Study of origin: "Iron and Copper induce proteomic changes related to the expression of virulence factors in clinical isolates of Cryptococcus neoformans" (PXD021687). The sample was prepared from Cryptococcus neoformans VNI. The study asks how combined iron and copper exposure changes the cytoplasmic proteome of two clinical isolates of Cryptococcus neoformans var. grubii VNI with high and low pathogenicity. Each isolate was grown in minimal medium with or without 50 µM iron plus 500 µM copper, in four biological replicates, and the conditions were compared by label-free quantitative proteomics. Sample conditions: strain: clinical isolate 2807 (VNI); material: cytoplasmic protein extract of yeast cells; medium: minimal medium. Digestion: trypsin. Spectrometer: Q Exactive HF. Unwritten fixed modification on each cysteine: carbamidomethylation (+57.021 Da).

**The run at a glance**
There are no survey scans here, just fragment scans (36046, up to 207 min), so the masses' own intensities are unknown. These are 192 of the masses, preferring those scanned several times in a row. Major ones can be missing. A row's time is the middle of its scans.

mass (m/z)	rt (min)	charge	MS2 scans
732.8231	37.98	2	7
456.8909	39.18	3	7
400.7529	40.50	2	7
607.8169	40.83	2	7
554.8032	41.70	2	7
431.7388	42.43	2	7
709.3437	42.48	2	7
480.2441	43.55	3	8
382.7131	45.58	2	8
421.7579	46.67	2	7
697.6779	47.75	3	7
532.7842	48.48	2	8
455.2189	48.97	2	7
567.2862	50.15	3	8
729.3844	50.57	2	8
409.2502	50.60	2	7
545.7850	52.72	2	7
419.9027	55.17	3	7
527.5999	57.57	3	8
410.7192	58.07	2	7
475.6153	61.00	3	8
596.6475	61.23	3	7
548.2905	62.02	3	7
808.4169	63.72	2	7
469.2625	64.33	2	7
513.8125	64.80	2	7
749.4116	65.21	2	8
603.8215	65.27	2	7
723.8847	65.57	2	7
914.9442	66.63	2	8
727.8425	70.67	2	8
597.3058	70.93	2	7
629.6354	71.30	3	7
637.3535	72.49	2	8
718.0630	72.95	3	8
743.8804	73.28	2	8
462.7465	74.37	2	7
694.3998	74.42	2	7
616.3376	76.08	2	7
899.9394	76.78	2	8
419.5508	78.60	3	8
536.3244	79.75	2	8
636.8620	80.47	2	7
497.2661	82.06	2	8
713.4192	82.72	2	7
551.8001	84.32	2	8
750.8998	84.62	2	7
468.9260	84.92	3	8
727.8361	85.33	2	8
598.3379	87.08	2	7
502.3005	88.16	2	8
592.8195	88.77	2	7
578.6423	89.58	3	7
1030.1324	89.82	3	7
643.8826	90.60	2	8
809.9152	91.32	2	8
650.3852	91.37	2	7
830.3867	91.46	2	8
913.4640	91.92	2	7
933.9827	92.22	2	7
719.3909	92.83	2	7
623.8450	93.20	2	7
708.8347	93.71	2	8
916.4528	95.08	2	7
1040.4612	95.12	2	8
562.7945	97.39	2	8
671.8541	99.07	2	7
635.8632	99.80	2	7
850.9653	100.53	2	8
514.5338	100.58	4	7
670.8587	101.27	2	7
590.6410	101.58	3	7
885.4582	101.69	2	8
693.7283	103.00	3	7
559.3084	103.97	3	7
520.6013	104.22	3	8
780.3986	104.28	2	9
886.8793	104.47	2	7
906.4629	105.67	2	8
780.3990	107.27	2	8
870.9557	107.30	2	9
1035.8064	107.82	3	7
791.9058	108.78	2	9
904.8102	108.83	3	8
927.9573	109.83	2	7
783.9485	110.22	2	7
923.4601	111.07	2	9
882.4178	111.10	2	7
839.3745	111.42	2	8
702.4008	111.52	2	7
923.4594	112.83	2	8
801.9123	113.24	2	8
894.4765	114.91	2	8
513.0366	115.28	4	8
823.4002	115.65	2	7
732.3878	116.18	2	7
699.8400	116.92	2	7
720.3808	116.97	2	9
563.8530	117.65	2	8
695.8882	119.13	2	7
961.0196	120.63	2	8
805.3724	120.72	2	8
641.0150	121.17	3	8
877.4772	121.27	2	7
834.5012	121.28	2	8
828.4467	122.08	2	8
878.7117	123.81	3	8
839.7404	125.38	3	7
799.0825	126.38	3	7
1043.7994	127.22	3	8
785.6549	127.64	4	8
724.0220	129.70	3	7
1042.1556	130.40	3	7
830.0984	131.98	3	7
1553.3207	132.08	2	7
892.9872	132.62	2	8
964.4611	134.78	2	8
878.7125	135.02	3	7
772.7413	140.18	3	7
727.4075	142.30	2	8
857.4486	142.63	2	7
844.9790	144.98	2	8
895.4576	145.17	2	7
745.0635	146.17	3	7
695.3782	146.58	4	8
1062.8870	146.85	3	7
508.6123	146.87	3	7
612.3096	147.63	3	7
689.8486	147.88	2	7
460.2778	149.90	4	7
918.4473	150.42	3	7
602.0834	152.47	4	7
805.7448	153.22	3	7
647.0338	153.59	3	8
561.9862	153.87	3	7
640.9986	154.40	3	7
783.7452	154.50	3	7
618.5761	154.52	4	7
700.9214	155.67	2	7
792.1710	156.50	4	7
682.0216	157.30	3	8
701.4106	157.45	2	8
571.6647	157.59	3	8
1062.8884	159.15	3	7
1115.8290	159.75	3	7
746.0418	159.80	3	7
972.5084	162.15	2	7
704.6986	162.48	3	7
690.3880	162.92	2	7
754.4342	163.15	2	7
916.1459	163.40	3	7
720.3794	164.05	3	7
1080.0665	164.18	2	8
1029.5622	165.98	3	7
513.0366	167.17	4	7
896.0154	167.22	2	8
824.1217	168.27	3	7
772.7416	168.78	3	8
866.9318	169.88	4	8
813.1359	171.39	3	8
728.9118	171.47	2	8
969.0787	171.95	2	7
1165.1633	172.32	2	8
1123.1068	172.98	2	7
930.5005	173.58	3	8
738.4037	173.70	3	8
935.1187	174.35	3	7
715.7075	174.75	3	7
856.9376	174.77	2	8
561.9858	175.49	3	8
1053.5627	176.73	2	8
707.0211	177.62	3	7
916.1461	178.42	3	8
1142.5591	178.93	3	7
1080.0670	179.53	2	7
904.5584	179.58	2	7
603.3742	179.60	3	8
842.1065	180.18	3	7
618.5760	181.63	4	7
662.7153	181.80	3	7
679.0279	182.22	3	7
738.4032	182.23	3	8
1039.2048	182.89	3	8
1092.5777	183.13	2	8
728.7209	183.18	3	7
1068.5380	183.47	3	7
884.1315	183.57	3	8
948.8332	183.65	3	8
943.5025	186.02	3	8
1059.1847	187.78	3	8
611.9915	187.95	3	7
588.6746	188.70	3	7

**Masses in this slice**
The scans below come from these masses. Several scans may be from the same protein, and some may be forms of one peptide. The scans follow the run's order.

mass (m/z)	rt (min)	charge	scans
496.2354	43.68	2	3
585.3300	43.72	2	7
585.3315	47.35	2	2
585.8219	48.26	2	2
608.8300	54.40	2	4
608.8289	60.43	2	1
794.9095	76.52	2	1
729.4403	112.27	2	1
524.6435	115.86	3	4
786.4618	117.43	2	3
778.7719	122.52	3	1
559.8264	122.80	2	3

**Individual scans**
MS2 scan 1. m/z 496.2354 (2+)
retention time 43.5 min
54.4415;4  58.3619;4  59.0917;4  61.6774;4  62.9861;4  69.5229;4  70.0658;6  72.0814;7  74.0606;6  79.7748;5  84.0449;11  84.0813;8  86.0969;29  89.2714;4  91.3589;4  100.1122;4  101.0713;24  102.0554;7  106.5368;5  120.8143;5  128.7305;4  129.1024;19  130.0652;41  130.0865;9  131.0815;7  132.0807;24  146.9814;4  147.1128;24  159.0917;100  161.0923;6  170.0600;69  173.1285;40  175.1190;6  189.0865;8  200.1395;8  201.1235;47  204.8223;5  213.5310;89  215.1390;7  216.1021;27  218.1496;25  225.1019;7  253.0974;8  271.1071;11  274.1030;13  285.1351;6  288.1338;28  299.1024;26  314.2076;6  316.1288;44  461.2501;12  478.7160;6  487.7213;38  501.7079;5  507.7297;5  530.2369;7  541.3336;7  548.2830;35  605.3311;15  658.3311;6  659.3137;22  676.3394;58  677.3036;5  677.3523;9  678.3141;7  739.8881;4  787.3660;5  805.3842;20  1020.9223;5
Fragment annotation:
y1 +K 147.1128
y2 +A 218.1496
y4 +GW 461.2501
y5 +S 548.2830
y6 +Q 676.3394
y7 +E 805.3842
b2 +WE 316.1288
y1-H2O 129.1024
y1-NH3 130.0865
y2-H2O 200.1395
y2-NH3 201.1235
y6-H2O 658.3311
y6-NH3 659.3137
y7-H2O 787.3660
a2 288.1338
p-NH3++ 487.7213
imm E-H2O 84.0449
imm K-NH3 84.0813
imm Q 101.0713
imm E 102.0554
imm W 159.0917
Best match: WEQSGWAK
Confidence in the match: 0.99

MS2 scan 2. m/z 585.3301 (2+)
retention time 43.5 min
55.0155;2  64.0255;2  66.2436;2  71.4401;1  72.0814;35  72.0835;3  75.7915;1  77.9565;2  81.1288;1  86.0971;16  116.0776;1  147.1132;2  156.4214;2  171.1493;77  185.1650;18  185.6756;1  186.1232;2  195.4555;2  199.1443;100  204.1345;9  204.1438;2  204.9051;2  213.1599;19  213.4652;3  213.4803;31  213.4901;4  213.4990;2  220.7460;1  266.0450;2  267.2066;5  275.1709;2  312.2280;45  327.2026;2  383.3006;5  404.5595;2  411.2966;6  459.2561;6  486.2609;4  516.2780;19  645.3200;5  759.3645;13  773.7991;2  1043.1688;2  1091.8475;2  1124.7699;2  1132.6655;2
Fragment annotation:
y1 +K 147.1132
y2 +G 204.1345
y3 +A 275.1709
y5 +PS 459.2561
y6 +G 516.2780
y7 +E 645.3200
y8 +N 759.3645
y10++ +LV 486.2609
b2 +VV 199.1443
b3 +L 312.2280
b4 +V 411.2966
y2-H2O 186.1232
a2 171.1493
a4 383.3006
internal-VL-CO 185.1650
internal-VL 213.1599
internal-LVN 327.2026
imm V 72.0814
imm L/I 86.0971
Best match: VVLVNEGPSAGK
Confidence in the match: 0.99

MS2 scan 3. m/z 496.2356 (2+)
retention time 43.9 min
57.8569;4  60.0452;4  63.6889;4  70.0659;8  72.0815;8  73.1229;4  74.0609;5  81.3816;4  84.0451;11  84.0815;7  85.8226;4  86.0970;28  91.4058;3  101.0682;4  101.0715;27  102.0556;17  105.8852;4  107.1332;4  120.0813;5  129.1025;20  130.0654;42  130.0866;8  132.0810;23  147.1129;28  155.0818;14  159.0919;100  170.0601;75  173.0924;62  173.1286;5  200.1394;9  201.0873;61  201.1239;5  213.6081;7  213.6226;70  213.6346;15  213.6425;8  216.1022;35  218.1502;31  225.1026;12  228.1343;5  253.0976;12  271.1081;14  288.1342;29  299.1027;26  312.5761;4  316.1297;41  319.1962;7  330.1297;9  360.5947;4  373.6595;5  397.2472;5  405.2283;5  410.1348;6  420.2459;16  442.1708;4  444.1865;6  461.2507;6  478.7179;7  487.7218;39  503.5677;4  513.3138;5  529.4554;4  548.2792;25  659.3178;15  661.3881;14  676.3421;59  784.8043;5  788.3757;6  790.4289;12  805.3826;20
Same precursor as scan 1 and at about the same time. Recurring here: scan 1's b2, y1, y2, y4, y5, y6 and y7.
Fragment annotation:
y1 +K 147.1129
y2 +A 218.1502
y4 +GW 461.2507
y5 +S 548.2792
y6 +Q 676.3421
y7 +E 805.3826
b2 +WE 316.1297
b3 +Q 444.1865
y1-H2O 129.1025
y1-NH3 130.0866
y2-H2O 200.1394
y2-NH3 201.1239
y6-NH3 659.3178
a2 288.1342
p-NH3++ 487.7218
imm S 60.0452
imm E-H2O 84.0451
imm K-NH3 84.0815
imm Q 101.0715
imm E 102.0556
imm W 159.0919
Best match: WEQSGWAK
Confidence in the match: 0.99

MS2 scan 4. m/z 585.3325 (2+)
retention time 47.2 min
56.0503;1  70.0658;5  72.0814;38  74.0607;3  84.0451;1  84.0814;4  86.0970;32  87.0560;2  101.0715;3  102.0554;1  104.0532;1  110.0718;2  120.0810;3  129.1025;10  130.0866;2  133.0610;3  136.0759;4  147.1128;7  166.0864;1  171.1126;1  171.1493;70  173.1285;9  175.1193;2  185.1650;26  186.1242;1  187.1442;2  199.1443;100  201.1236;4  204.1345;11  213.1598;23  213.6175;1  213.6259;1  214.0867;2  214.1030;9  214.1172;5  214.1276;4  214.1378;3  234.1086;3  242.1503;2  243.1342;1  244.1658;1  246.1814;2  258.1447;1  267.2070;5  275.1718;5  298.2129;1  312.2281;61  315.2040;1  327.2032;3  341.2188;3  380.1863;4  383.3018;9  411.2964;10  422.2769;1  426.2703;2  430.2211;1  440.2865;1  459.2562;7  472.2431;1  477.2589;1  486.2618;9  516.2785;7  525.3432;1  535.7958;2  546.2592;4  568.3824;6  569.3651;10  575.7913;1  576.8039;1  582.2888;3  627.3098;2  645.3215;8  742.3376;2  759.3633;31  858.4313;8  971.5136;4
Same precursor as scan 2, but 4 min later. Shared peaks include that scan's y1, y2, y3, y5, y6, y7, y8 and y10++.
Fragment annotation:
y1 +K 147.1128
y2 +G 204.1345
y3 +A 275.1718
y5 +PS 459.2562
y6 +G 516.2785
y7 +E 645.3215
y8 +N 759.3633
y8++ 380.1863
y9 +V 858.4313
y10 +L 971.5136
y10++ 486.2618
y11++ +V 535.7958
b2 +VV 199.1443
b3 +L 312.2281
b4 +V 411.2964
b5 +N 525.3432
y1-H2O 129.1025
y1-NH3 130.0866
y2-H2O 186.1242
y3-NH3 258.1447
y7-H2O 627.3098
y8-NH3 742.3376
y10-H2O++ 477.2589
a2 171.1493
a4 383.3018
internal-VL-CO 185.1650
internal-VL 213.1598
internal-VN 214.1172
internal-LVN 327.2032
internal-VLVN 426.2703
imm P 70.0658
imm V 72.0814
imm E-H2O 84.0451
imm K-NH3 84.0814
imm L/I 86.0970
imm N 87.0560
imm E 102.0554
Best match: VVLVNEGPSAGK
Confidence in the match: 0.99

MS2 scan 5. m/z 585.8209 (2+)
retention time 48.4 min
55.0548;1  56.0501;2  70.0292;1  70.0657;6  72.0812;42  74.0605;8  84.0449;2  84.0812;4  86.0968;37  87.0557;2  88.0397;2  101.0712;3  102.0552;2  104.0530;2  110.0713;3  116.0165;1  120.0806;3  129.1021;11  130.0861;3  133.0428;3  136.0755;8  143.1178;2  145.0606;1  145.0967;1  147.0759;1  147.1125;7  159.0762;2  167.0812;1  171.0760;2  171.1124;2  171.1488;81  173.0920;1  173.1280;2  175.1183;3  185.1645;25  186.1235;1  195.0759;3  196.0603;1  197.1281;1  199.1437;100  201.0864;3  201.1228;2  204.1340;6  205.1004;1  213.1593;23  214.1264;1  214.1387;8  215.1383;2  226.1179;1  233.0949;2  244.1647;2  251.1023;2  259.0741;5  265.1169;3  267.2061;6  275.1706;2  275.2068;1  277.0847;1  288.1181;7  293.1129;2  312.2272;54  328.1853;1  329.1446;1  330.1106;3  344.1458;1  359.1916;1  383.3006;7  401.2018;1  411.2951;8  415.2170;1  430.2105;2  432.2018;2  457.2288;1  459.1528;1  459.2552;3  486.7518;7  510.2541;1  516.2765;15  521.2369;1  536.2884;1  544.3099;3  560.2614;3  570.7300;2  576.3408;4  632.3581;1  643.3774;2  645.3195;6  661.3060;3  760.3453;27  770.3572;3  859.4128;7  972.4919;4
Against scan 4, the neutral mass is about 0.98 Da heavier. Shared peaks include scan 4's b3, b4, y1, y2, y3, y5, y6 and y7. Shifted by that mass, divided by the ion's charge: scan 4's y8 to 760.3453, y9 to 859.4128, y10 to 972.4919, y10++ to 486.7518, y11++ to 536.2884.
Fragment annotation:
y1 +K 147.1125
y2 +G 204.1340
y3 +A 275.1706
y5 +PS 459.2552
y6 +G 516.2765
y7 +E 645.3195
y8 +N[+0.9840] 760.3453
y9 +V 859.4128
y9++ 430.2105
y10 +L 972.4919
y10++ 486.7518
y11++ +V 536.2884
b2 +VV 199.1437
b3 +L 312.2272
b4 +V 411.2951
y1-H2O 129.1021
y1-NH3 130.0861
y2-H2O 186.1235
a2 171.1488
a4 383.3006
internal-SA 159.0762
internal-VL-CO 185.1645
internal-VL 213.1593
internal-LVN[+0.9840] 328.1853
internal-VN[+0.9840]E 344.1458
internal-LVN[+0.9840]E 457.2288
imm P 70.0657
imm V 72.0812
imm E-H2O 84.0449
imm K-NH3 84.0812
imm L/I 86.0968
imm E 102.0552
Best match: VVLVN[+0.9840]EGPSAGK
Confidence in the match: 0.99

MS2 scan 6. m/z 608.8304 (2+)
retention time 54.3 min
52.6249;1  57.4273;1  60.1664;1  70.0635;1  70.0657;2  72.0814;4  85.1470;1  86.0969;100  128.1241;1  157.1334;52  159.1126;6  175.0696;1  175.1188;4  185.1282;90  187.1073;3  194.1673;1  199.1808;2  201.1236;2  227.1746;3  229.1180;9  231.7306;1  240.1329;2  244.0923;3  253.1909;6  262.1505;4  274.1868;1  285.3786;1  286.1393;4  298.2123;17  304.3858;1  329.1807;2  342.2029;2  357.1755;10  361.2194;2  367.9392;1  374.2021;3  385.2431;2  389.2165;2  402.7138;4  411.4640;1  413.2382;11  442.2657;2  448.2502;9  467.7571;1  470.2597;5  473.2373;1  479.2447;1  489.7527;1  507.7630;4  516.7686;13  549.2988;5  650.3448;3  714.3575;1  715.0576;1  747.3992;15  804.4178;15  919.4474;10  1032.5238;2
Fragment annotation:
y1 +R 175.1188
y2 +S 262.1505
y3 +V 361.2194
y4 +S 448.2502
y5 +T 549.2988
y6 +T 650.3448
y7 +P 747.3992
y7++ 374.2021
y8 +G 804.4178
y8++ 402.7138
y9 +D 919.4474
y10 +I 1032.5238
y10++ 516.7686
b2 +AL 185.1282
b3 +I 298.2123
b4 +D 413.2382
b5 +G 470.2597
y10-H2O++ 507.7630
a2 157.1334
a4 385.2431
a5 442.2657
internal-SV-CO 159.1126
internal-SV 187.1073
internal-LI-CO 199.1808
internal-ID-CO 201.1236
internal-LI 227.1746
internal-ID 229.1180
internal-IDG 286.1393
internal-LID 342.2029
internal-GPTT 357.1755
imm P 70.0657
imm V 72.0814
imm L/I 86.0969
Best match: ALIDGPTTSVSR
Confidence in the match: 0.99

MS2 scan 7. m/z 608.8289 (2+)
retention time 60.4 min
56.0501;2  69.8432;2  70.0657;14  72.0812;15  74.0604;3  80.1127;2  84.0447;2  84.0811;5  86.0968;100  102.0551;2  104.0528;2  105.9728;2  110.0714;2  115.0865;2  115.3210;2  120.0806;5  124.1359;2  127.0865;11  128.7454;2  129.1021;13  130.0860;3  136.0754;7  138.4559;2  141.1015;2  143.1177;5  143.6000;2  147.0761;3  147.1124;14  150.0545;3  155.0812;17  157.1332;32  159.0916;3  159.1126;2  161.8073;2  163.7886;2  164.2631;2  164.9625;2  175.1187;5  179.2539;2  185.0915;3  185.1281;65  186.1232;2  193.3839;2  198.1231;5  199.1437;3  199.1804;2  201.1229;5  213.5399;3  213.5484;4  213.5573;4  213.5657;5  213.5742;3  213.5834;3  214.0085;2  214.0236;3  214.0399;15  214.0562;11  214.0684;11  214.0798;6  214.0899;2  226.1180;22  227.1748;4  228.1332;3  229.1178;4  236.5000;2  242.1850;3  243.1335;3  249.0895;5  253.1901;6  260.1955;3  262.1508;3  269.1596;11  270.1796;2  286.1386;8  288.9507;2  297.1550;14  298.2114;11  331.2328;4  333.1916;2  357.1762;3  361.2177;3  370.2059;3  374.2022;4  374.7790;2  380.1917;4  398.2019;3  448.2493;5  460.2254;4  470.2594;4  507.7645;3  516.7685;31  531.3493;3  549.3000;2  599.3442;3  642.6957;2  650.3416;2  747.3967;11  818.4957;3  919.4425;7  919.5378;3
Same precursor as scan 6, but 6 min later. Shared peaks include scan 6's y3, y4, y5, y6, y7, y7++, y9 and y10++.
Fragment annotation:
y1 +R 175.1187
y2 +S 262.1508
y3 +V 361.2177
y4 +S 448.2493
y5 +T 549.3000
y6 +T 650.3416
y7 +P 747.3967
y7++ 374.2022
y9 +DG 919.4425
y9++ 460.2254
y10++ +I 516.7685
b2 +AL 185.1281
b3 +I 298.2114
b5 +DG 470.2594
y10-H2O++ 507.7645
a2 157.1332
internal-GP-CO 127.0865
internal-GP 155.0812
internal-LI-CO 199.1804
internal-ID-CO 201.1229
internal-LI 227.1748
internal-ID 229.1178
internal-IDG 286.1386
internal-GPTT 357.1762
imm P 70.0657
imm V 72.0812
imm T 74.0604
imm L/I 86.0968
Best match: ALIDGPTTSVSR
Confidence in the match: 0.99

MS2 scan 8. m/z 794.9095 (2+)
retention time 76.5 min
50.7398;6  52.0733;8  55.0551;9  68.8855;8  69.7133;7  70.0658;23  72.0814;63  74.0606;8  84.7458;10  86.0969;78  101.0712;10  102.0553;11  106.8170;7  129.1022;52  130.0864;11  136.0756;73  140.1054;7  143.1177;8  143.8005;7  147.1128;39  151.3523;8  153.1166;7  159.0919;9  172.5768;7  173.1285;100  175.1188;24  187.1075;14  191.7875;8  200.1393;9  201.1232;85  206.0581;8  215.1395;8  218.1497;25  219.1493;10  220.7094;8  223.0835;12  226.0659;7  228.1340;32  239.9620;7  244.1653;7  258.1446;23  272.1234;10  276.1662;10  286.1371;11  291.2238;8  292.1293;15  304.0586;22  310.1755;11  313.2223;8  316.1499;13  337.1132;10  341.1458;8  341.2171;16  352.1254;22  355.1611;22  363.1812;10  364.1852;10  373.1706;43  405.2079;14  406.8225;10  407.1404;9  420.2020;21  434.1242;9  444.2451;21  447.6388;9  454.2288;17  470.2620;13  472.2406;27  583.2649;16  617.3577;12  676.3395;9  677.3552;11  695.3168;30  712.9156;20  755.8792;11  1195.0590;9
Against scan 3, this peptide measures about 597.35 Da heavier. The peaks in common include that scan's y1, y2 and y6.
Fragment annotation:
y1 +K 147.1128
y2 +A 218.1497
y6 676.3395
b3 +AGV 228.1340
b4 +L 341.2171
b5 +E 470.2620
y1-H2O 129.1022
y1-NH3 130.0864
y2-NH3 201.1232
a2 101.0712
a3 200.1393
a4 313.2223
imm V 72.0814
imm L/I 86.0969
imm E 102.0553
imm W 159.0919
Best match: AGVLEKWEQSGWAK
Confidence in the match: 0.80
Other contenders: none of these (0.20)
Probable co-eluting peptide: SLGDVTVDM[+15.9949]AYGGMR (2+, m/z 794.36): y1 175.1188, b3 258.1446, y3 363.1812, b4 373.1706, y4 420.2020, b5 472.2406, y5 583.2649

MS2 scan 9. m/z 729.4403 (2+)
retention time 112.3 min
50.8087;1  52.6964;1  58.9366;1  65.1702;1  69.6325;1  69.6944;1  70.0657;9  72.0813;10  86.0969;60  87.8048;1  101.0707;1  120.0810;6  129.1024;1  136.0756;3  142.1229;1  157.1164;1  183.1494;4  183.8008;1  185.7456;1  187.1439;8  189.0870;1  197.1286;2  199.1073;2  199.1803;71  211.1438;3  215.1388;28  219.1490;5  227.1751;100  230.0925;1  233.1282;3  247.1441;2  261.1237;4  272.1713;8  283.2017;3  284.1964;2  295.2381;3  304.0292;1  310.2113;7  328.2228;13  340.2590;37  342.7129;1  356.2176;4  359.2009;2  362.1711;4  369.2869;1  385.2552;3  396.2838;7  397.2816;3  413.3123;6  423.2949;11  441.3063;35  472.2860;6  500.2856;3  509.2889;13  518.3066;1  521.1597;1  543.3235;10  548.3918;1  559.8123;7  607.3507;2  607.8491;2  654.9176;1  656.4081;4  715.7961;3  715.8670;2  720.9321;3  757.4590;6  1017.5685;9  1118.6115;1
Fragment annotation:
y2 +PR 272.1713
y3 +L 385.2552
y4 +S 472.2860
y5 +A 543.3235
y6 +I 656.4081
y7 +T 757.4590
y9 +PY 1017.5685
y9++ 509.2889
y10 +T 1118.6115
y10++ 559.8123
b2 +LI 227.1751
b3 +L 340.2590
b4 +T 441.3063
y9-H2O++ 500.2856
y11-H2O++ 607.3507
b4-H2O 423.2949
a2 199.1803
a4 413.3123
p-NH3++ 720.9321
internal-LP-CO 183.1494
internal-LT-CO 187.1439
internal-LT-H2O 197.1286
internal-TP 199.1073
internal-LP 211.1438
internal-LT 215.1388
internal-PY-CO 233.1282
internal-PY 261.1237
internal-ILT-H2O 310.2113
internal-ILT 328.2228
internal-TPY 362.1711
imm P 70.0657
imm L/I 86.0969
imm Y 136.0756
y11-H2O++ M+1 607.8491
Best match: LILTPYTIASLPR
Confidence in the match: 0.99

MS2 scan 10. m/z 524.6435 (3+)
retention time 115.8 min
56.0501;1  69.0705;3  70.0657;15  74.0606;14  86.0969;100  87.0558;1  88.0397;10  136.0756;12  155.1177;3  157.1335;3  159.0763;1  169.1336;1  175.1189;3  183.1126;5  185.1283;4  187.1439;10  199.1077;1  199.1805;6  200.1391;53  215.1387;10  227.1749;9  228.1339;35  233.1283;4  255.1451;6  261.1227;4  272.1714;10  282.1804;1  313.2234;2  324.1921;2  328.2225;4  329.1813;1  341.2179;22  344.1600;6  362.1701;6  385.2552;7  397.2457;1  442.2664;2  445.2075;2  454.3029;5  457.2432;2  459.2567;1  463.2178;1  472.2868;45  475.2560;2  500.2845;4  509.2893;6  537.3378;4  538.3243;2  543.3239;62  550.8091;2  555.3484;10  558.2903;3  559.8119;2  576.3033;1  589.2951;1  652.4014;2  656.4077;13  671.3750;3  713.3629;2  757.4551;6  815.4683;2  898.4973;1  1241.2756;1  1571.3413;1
Against scan 9, the neutral mass is about 114.04 Da heavier. Recurring here: that scan's y2, y3, y4, y5, y6, y7, y9++ and y10++. Shifted by that mass: that scan's b2 to 341.2179 (b3 here), b3 to 454.3029 (b4 here), b4 to 555.3484 (b5 here).
Fragment annotation:
y1 +R 175.1189
y2 +P 272.1714
y3 +L 385.2552
y4 +S 472.2868
y5 +A 543.3239
y6 +I 656.4077
y7 +T 757.4551
y9++ +PY 509.2893
y10++ +T 559.8119
b2 +NL 228.1339
b3 +I 341.2179
b4 +L 454.3029
b5 +T 555.3484
b6 +P 652.4014
b7 +Y 815.4683
y2-NH3 255.1451
y9-H2O++ 500.2845
y10-H2O++ 550.8091
b3-NH3 324.1921
b5-H2O 537.3378
b5-NH3 538.3243
b8-H2O 898.4973
a1 87.0558
a2 200.1391
a3 313.2234
internal-IA-CO 157.1335
internal-AS 159.0763
internal-IA 185.1283
internal-LT-CO 187.1439
internal-TP 199.1077
internal-LI-CO 199.1805
internal-LT 215.1387
internal-LI 227.1749
internal-PY-CO 233.1283
internal-PY 261.1227
internal-ILT 328.2225
internal-TPY-H2O 344.1600
internal-TPY 362.1701
internal-TPYT 463.2178
internal-LTPY 475.2560
imm P 70.0657
imm T 74.0606
imm L/I 86.0969
imm Y 136.0756
Best match: NLILTPYTIASLPR
Confidence in the match: 0.99

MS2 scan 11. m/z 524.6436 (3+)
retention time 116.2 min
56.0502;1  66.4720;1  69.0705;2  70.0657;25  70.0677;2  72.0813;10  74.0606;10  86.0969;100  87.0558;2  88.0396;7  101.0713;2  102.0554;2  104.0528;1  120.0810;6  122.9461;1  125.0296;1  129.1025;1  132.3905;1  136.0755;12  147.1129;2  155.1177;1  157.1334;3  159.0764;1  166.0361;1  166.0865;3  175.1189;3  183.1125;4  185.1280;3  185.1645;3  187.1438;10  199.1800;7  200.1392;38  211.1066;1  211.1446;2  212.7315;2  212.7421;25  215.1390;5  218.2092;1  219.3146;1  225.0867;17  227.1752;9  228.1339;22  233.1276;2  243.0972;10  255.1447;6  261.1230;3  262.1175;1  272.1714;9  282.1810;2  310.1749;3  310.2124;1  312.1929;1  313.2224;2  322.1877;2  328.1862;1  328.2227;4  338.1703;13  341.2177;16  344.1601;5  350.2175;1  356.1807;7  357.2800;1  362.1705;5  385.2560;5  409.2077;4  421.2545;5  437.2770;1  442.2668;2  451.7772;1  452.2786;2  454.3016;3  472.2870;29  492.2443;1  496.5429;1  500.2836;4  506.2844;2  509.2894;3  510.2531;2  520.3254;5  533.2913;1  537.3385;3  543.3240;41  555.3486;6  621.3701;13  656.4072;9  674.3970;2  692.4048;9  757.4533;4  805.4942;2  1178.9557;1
Same precursor as scan 10 and at about the same time. The peaks in common include that scan's y1, y2, y3, y4, y5, y6, y7 and y9++.
Fragment annotation:
y1 +R 175.1189
y2 +P 272.1714
y3 +L 385.2560
y4 +S 472.2870
y5 +A 543.3240
y6 +I 656.4072
y7 +T 757.4533
y9++ +PY 509.2894
b2 +NL 228.1339
b3 +I 341.2177
b4 +L 454.3016
b5 +T 555.3486
y2-NH3 255.1447
y9-H2O++ 500.2836
b2-NH3 211.1066
b4-NH3 437.2770
b5-H2O 537.3385
a1 87.0558
a2 200.1392
a3 313.2224
internal-IA-CO 157.1334
internal-AS 159.0764
internal-IA 185.1280
internal-LT-CO 187.1438
internal-LI-CO 199.1800
internal-LP 211.1446
internal-LT 215.1390
internal-LI 227.1752
internal-PY-CO 233.1276
internal-PY 261.1230
internal-ILT-H2O 310.2124
internal-LTP 312.1929
internal-ILT 328.2227
internal-TPY-H2O 344.1601
internal-TPY 362.1705
imm P 70.0657
imm T 74.0606
imm L/I 86.0969
imm Y 136.0755
Best match: NLILTPYTIASLPR
Confidence in the match: 0.99

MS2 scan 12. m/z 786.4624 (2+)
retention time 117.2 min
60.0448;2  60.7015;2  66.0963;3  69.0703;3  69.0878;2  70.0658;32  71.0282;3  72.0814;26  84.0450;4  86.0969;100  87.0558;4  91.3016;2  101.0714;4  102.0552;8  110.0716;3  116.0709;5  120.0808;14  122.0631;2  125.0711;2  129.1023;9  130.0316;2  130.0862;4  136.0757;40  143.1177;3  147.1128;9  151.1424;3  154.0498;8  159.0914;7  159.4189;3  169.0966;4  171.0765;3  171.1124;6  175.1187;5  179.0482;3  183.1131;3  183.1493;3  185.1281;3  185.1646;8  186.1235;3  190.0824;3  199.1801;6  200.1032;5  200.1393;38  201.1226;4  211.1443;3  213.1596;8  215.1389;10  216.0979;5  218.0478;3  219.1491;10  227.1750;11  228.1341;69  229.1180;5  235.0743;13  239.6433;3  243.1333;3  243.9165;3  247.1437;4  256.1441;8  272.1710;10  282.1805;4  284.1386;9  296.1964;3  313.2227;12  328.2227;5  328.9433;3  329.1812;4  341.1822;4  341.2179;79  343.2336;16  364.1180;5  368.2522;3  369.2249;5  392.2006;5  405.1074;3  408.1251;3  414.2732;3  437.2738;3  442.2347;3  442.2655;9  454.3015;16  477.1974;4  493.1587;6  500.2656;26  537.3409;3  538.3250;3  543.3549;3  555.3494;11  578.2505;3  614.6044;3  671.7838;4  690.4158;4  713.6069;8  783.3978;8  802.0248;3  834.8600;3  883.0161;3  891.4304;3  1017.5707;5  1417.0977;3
Same neutral mass as scan 11, in a different charge state. Recurring here: that scan's b2, b3, b4, b5, y1 and y2.
Fragment annotation:
y1 +R 175.1187
y2 +P 272.1710
y9 1017.5707
b2 +NL 228.1341
b3 +I 341.2179
b4 +L 454.3015
b5 +T 555.3494
b4-NH3 437.2738
b5-H2O 537.3409
b5-NH3 538.3250
a1 87.0558
a2 200.1393
a3 313.2227
internal-SL-H2O 183.1131
internal-LP-CO 183.1493
internal-IA 185.1281
internal-LI-CO 199.1801
internal-SL 201.1226
internal-LP 211.1443
internal-LT 215.1389
internal-LI 227.1750
internal-ILT 328.2227
imm S 60.0448
imm P 70.0658
imm L/I 86.0969
imm Y 136.0757
Best match: NLILTPYTIASLPR
Confidence in the match: 0.90

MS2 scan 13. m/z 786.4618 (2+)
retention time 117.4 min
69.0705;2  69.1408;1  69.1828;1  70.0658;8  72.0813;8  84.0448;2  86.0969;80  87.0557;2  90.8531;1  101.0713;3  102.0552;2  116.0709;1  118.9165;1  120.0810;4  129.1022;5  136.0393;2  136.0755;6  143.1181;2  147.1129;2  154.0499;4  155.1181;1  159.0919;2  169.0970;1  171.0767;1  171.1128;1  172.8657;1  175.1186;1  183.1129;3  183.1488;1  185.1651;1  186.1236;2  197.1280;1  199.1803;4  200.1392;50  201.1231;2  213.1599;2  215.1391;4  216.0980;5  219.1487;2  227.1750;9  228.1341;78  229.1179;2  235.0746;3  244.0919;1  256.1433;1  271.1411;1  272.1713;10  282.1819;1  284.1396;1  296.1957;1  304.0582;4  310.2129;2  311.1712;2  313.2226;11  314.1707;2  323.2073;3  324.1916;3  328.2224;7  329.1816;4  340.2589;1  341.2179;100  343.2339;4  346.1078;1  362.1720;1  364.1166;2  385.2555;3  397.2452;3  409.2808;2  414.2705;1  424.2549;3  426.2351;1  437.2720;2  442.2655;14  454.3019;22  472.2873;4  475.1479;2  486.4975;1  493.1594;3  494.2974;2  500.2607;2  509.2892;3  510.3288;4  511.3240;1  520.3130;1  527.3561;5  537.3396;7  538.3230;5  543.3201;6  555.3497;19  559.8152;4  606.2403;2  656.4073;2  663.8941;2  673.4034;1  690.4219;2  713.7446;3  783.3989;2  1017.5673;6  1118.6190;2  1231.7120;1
The same neutral mass as scan 11, at another charge. Recurring here: that scan's b5, y1, y2, y3, y4, y5, y6 and y9++.
Fragment annotation:
y1 +R 175.1186
y2 +P 272.1713
y3 +L 385.2555
y4 +S 472.2873
y5 +A 543.3201
y6 +I 656.4073
y9 +PYT 1017.5673
y9++ 509.2892
y10 +T 1118.6190
y10++ 559.8152
y11 +L 1231.7120
b2 +NL 228.1341
b3 +I 341.2179
b4 +L 454.3019
b5 +T 555.3497
y12-H2O++ 663.8941
b3-H2O 323.2073
b3-NH3 324.1916
b4-NH3 437.2720
b5-H2O 537.3396
b5-NH3 538.3230
a1 87.0557
a2 200.1392
a3 313.2226
a5 527.3561
internal-SL-H2O 183.1129
internal-LT-H2O 197.1280
internal-LI-CO 199.1803
internal-SL 201.1231
internal-LT 215.1391
internal-LI 227.1750
internal-ILT-H2O 310.2129
internal-ILT 328.2224
internal-LIL 340.2589
internal-TPY 362.1720
imm P 70.0658
imm L/I 86.0969
imm Y 136.0755
Best match: NLILTPYTIASLPR
Confidence in the match: 0.99

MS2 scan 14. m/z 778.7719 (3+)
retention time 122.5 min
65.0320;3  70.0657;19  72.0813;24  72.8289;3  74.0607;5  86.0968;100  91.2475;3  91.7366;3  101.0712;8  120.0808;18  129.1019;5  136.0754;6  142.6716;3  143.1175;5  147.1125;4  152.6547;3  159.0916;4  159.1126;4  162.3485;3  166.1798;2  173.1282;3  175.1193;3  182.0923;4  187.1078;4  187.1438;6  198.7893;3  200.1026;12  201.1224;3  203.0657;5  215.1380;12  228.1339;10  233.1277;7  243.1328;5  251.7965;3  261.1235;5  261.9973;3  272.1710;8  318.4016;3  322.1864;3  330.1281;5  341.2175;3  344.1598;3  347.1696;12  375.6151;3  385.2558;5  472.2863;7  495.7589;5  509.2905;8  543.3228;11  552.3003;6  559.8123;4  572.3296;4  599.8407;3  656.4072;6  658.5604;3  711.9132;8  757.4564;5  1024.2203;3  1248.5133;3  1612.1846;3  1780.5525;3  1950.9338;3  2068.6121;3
Relative to scan 13, this peptide measures about 762.38 Da heavier. The peaks in common include that scan's y1, y2, y3, y4, y5, y6, y9++ and y10++.
Fragment annotation:
y1 +R 175.1193
y2 +P 272.1710
y3 +L 385.2558
y4 +S 472.2863
y5 +A 543.3228
y6 +I 656.4072
y7 +T 757.4564
y9++ +PY 509.2905
y10++ +T 559.8123
b2 +QA 200.1026
b3 +F 347.1696
b8++ 495.7589
b9++ +I 552.3003
y4-NH3++ 228.1339
b2-H2O 182.0923
b10-H2O++ 599.8407
a1 101.0712
internal-SL-CO 173.1282
internal-LT-CO 187.1438
internal-SL 201.1224
internal-LT 215.1380
internal-PY-CO 233.1277
internal-PY 261.1235
internal-NLI 341.2175
imm P 70.0657
imm T 74.0607
imm L/I 86.0968
imm F 120.0808
imm Y 136.0754
Best match: QAFPYRNLILTPYTIASLPR
Confidence in the match: 0.99

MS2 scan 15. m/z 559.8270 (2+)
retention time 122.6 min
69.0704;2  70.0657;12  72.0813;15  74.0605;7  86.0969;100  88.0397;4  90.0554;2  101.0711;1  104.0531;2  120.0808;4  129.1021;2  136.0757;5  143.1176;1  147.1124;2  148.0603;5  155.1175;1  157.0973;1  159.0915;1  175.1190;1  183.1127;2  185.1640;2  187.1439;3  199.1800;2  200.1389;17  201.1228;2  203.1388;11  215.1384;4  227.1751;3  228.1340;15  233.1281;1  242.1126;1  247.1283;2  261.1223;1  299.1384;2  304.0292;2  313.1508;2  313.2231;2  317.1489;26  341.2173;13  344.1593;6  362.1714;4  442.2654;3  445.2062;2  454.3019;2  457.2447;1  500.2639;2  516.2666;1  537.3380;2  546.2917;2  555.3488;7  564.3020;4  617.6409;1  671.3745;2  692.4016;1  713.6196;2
Compared with scan 10, the neutral mass is about 453.27 Da lighter. Shared peaks include scan 10's b2, b3, b4 and b5. Shifted by that mass: scan 10's y5 to 90.0554 (y1 here), y6 to 203.1388 (y2 here).
Fragment annotation:
y1 +A 90.0554
y2 +I 203.1388
y5 +PYT 564.3020
b2 +NL 228.1340
b3 +I 341.2173
b4 +L 454.3019
b5 +T 555.3488
y5-H2O 546.2917
b5-H2O 537.3380
a2 200.1389
a3 313.2231
internal-LT-CO 187.1439
internal-LI-CO 199.1800
internal-LT 215.1384
internal-LI 227.1751
internal-PY-CO 233.1281
internal-PY 261.1223
internal-TPY-H2O 344.1593
internal-TPY 362.1714
imm P 70.0657
imm T 74.0605
imm L/I 86.0969
imm Y 136.0757
Best match: NLILTPYTIA
Confidence in the match: 0.99

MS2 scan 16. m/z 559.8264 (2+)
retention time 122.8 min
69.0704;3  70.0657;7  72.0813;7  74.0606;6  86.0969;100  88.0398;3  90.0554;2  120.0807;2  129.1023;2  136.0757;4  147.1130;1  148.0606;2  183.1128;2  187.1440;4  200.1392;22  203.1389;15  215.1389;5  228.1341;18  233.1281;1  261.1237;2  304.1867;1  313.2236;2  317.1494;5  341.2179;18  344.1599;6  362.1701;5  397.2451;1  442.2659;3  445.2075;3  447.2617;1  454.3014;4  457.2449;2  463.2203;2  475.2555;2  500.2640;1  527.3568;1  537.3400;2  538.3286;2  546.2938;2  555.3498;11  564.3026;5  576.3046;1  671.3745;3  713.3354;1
The same precursor as scan 15 and at about the same time. Shared peaks include that scan's b2, b3, b4, b5, y1, y2 and y5.
Fragment annotation:
y1 +A 90.0554
y2 +I 203.1389
y3 +T 304.1867
y5 +PY 564.3026
b2 +NL 228.1341
b3 +I 341.2179
b4 +L 454.3014
b5 +T 555.3498
y5-H2O 546.2938
b5-H2O 537.3400
b5-NH3 538.3286
a2 200.1392
a3 313.2236
a5 527.3568
internal-LT-CO 187.1440
internal-LT 215.1389
internal-PY-CO 233.1281
internal-PY 261.1237
internal-TPY-H2O 344.1599
internal-TPY 362.1701
internal-TPYT 463.2203
internal-LTPY 475.2555
imm P 70.0657
imm T 74.0606
imm L/I 86.0969
imm Y 136.0757
Best match: NLILTPYTIA
Confidence in the match: 0.99

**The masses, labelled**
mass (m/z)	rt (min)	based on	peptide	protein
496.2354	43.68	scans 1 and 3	WEQSGWAK	Large subunit ribosomal protein L14e (J9VSL1)
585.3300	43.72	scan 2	VVLVNEGPSAGK	Large subunit ribosomal protein L14e (J9VSL1)
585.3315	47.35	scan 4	VVLVNEGPSAGK	Large subunit ribosomal protein L14e (J9VSL1)
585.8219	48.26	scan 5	VVLVN[+0.9840]EGPSAGK	Large subunit ribosomal protein L14e (J9VSL1)
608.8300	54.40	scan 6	ALIDGPTTSVSR	Large subunit ribosomal protein L14e (J9VSL1)
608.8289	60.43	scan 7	ALIDGPTTSVSR	Large subunit ribosomal protein L14e (J9VSL1)
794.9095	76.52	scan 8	AGVLEKWEQSGWAK (uncertain)	Large subunit ribosomal protein L14e (J9VSL1), if the peptide is right
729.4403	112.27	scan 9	LILTPYTIASLPR	Large subunit ribosomal protein L14e (J9VSL1)
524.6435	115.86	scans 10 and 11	NLILTPYTIASLPR	Large subunit ribosomal protein L14e (J9VSL1)
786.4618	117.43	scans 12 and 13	NLILTPYTIASLPR	Large subunit ribosomal protein L14e (J9VSL1)
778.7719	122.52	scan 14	QAFPYRNLILTPYTIASLPR	Large subunit ribosomal protein L14e (J9VSL1)
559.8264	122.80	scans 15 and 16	NLILTPYTIA	Large subunit ribosomal protein L14e (J9VSL1)

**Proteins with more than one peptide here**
- Scans 1, 2, 3, 4, 5, 6, 7, 9, 10, 11, 12, 13, 14, 15 and 16: 7 peptides of Large subunit ribosomal protein L14e (CNAG_04799, J9VSL1). These scans cover residues 15-26, 39-70 and 90-97 of its 139 residues. Scan 8 may belong here too.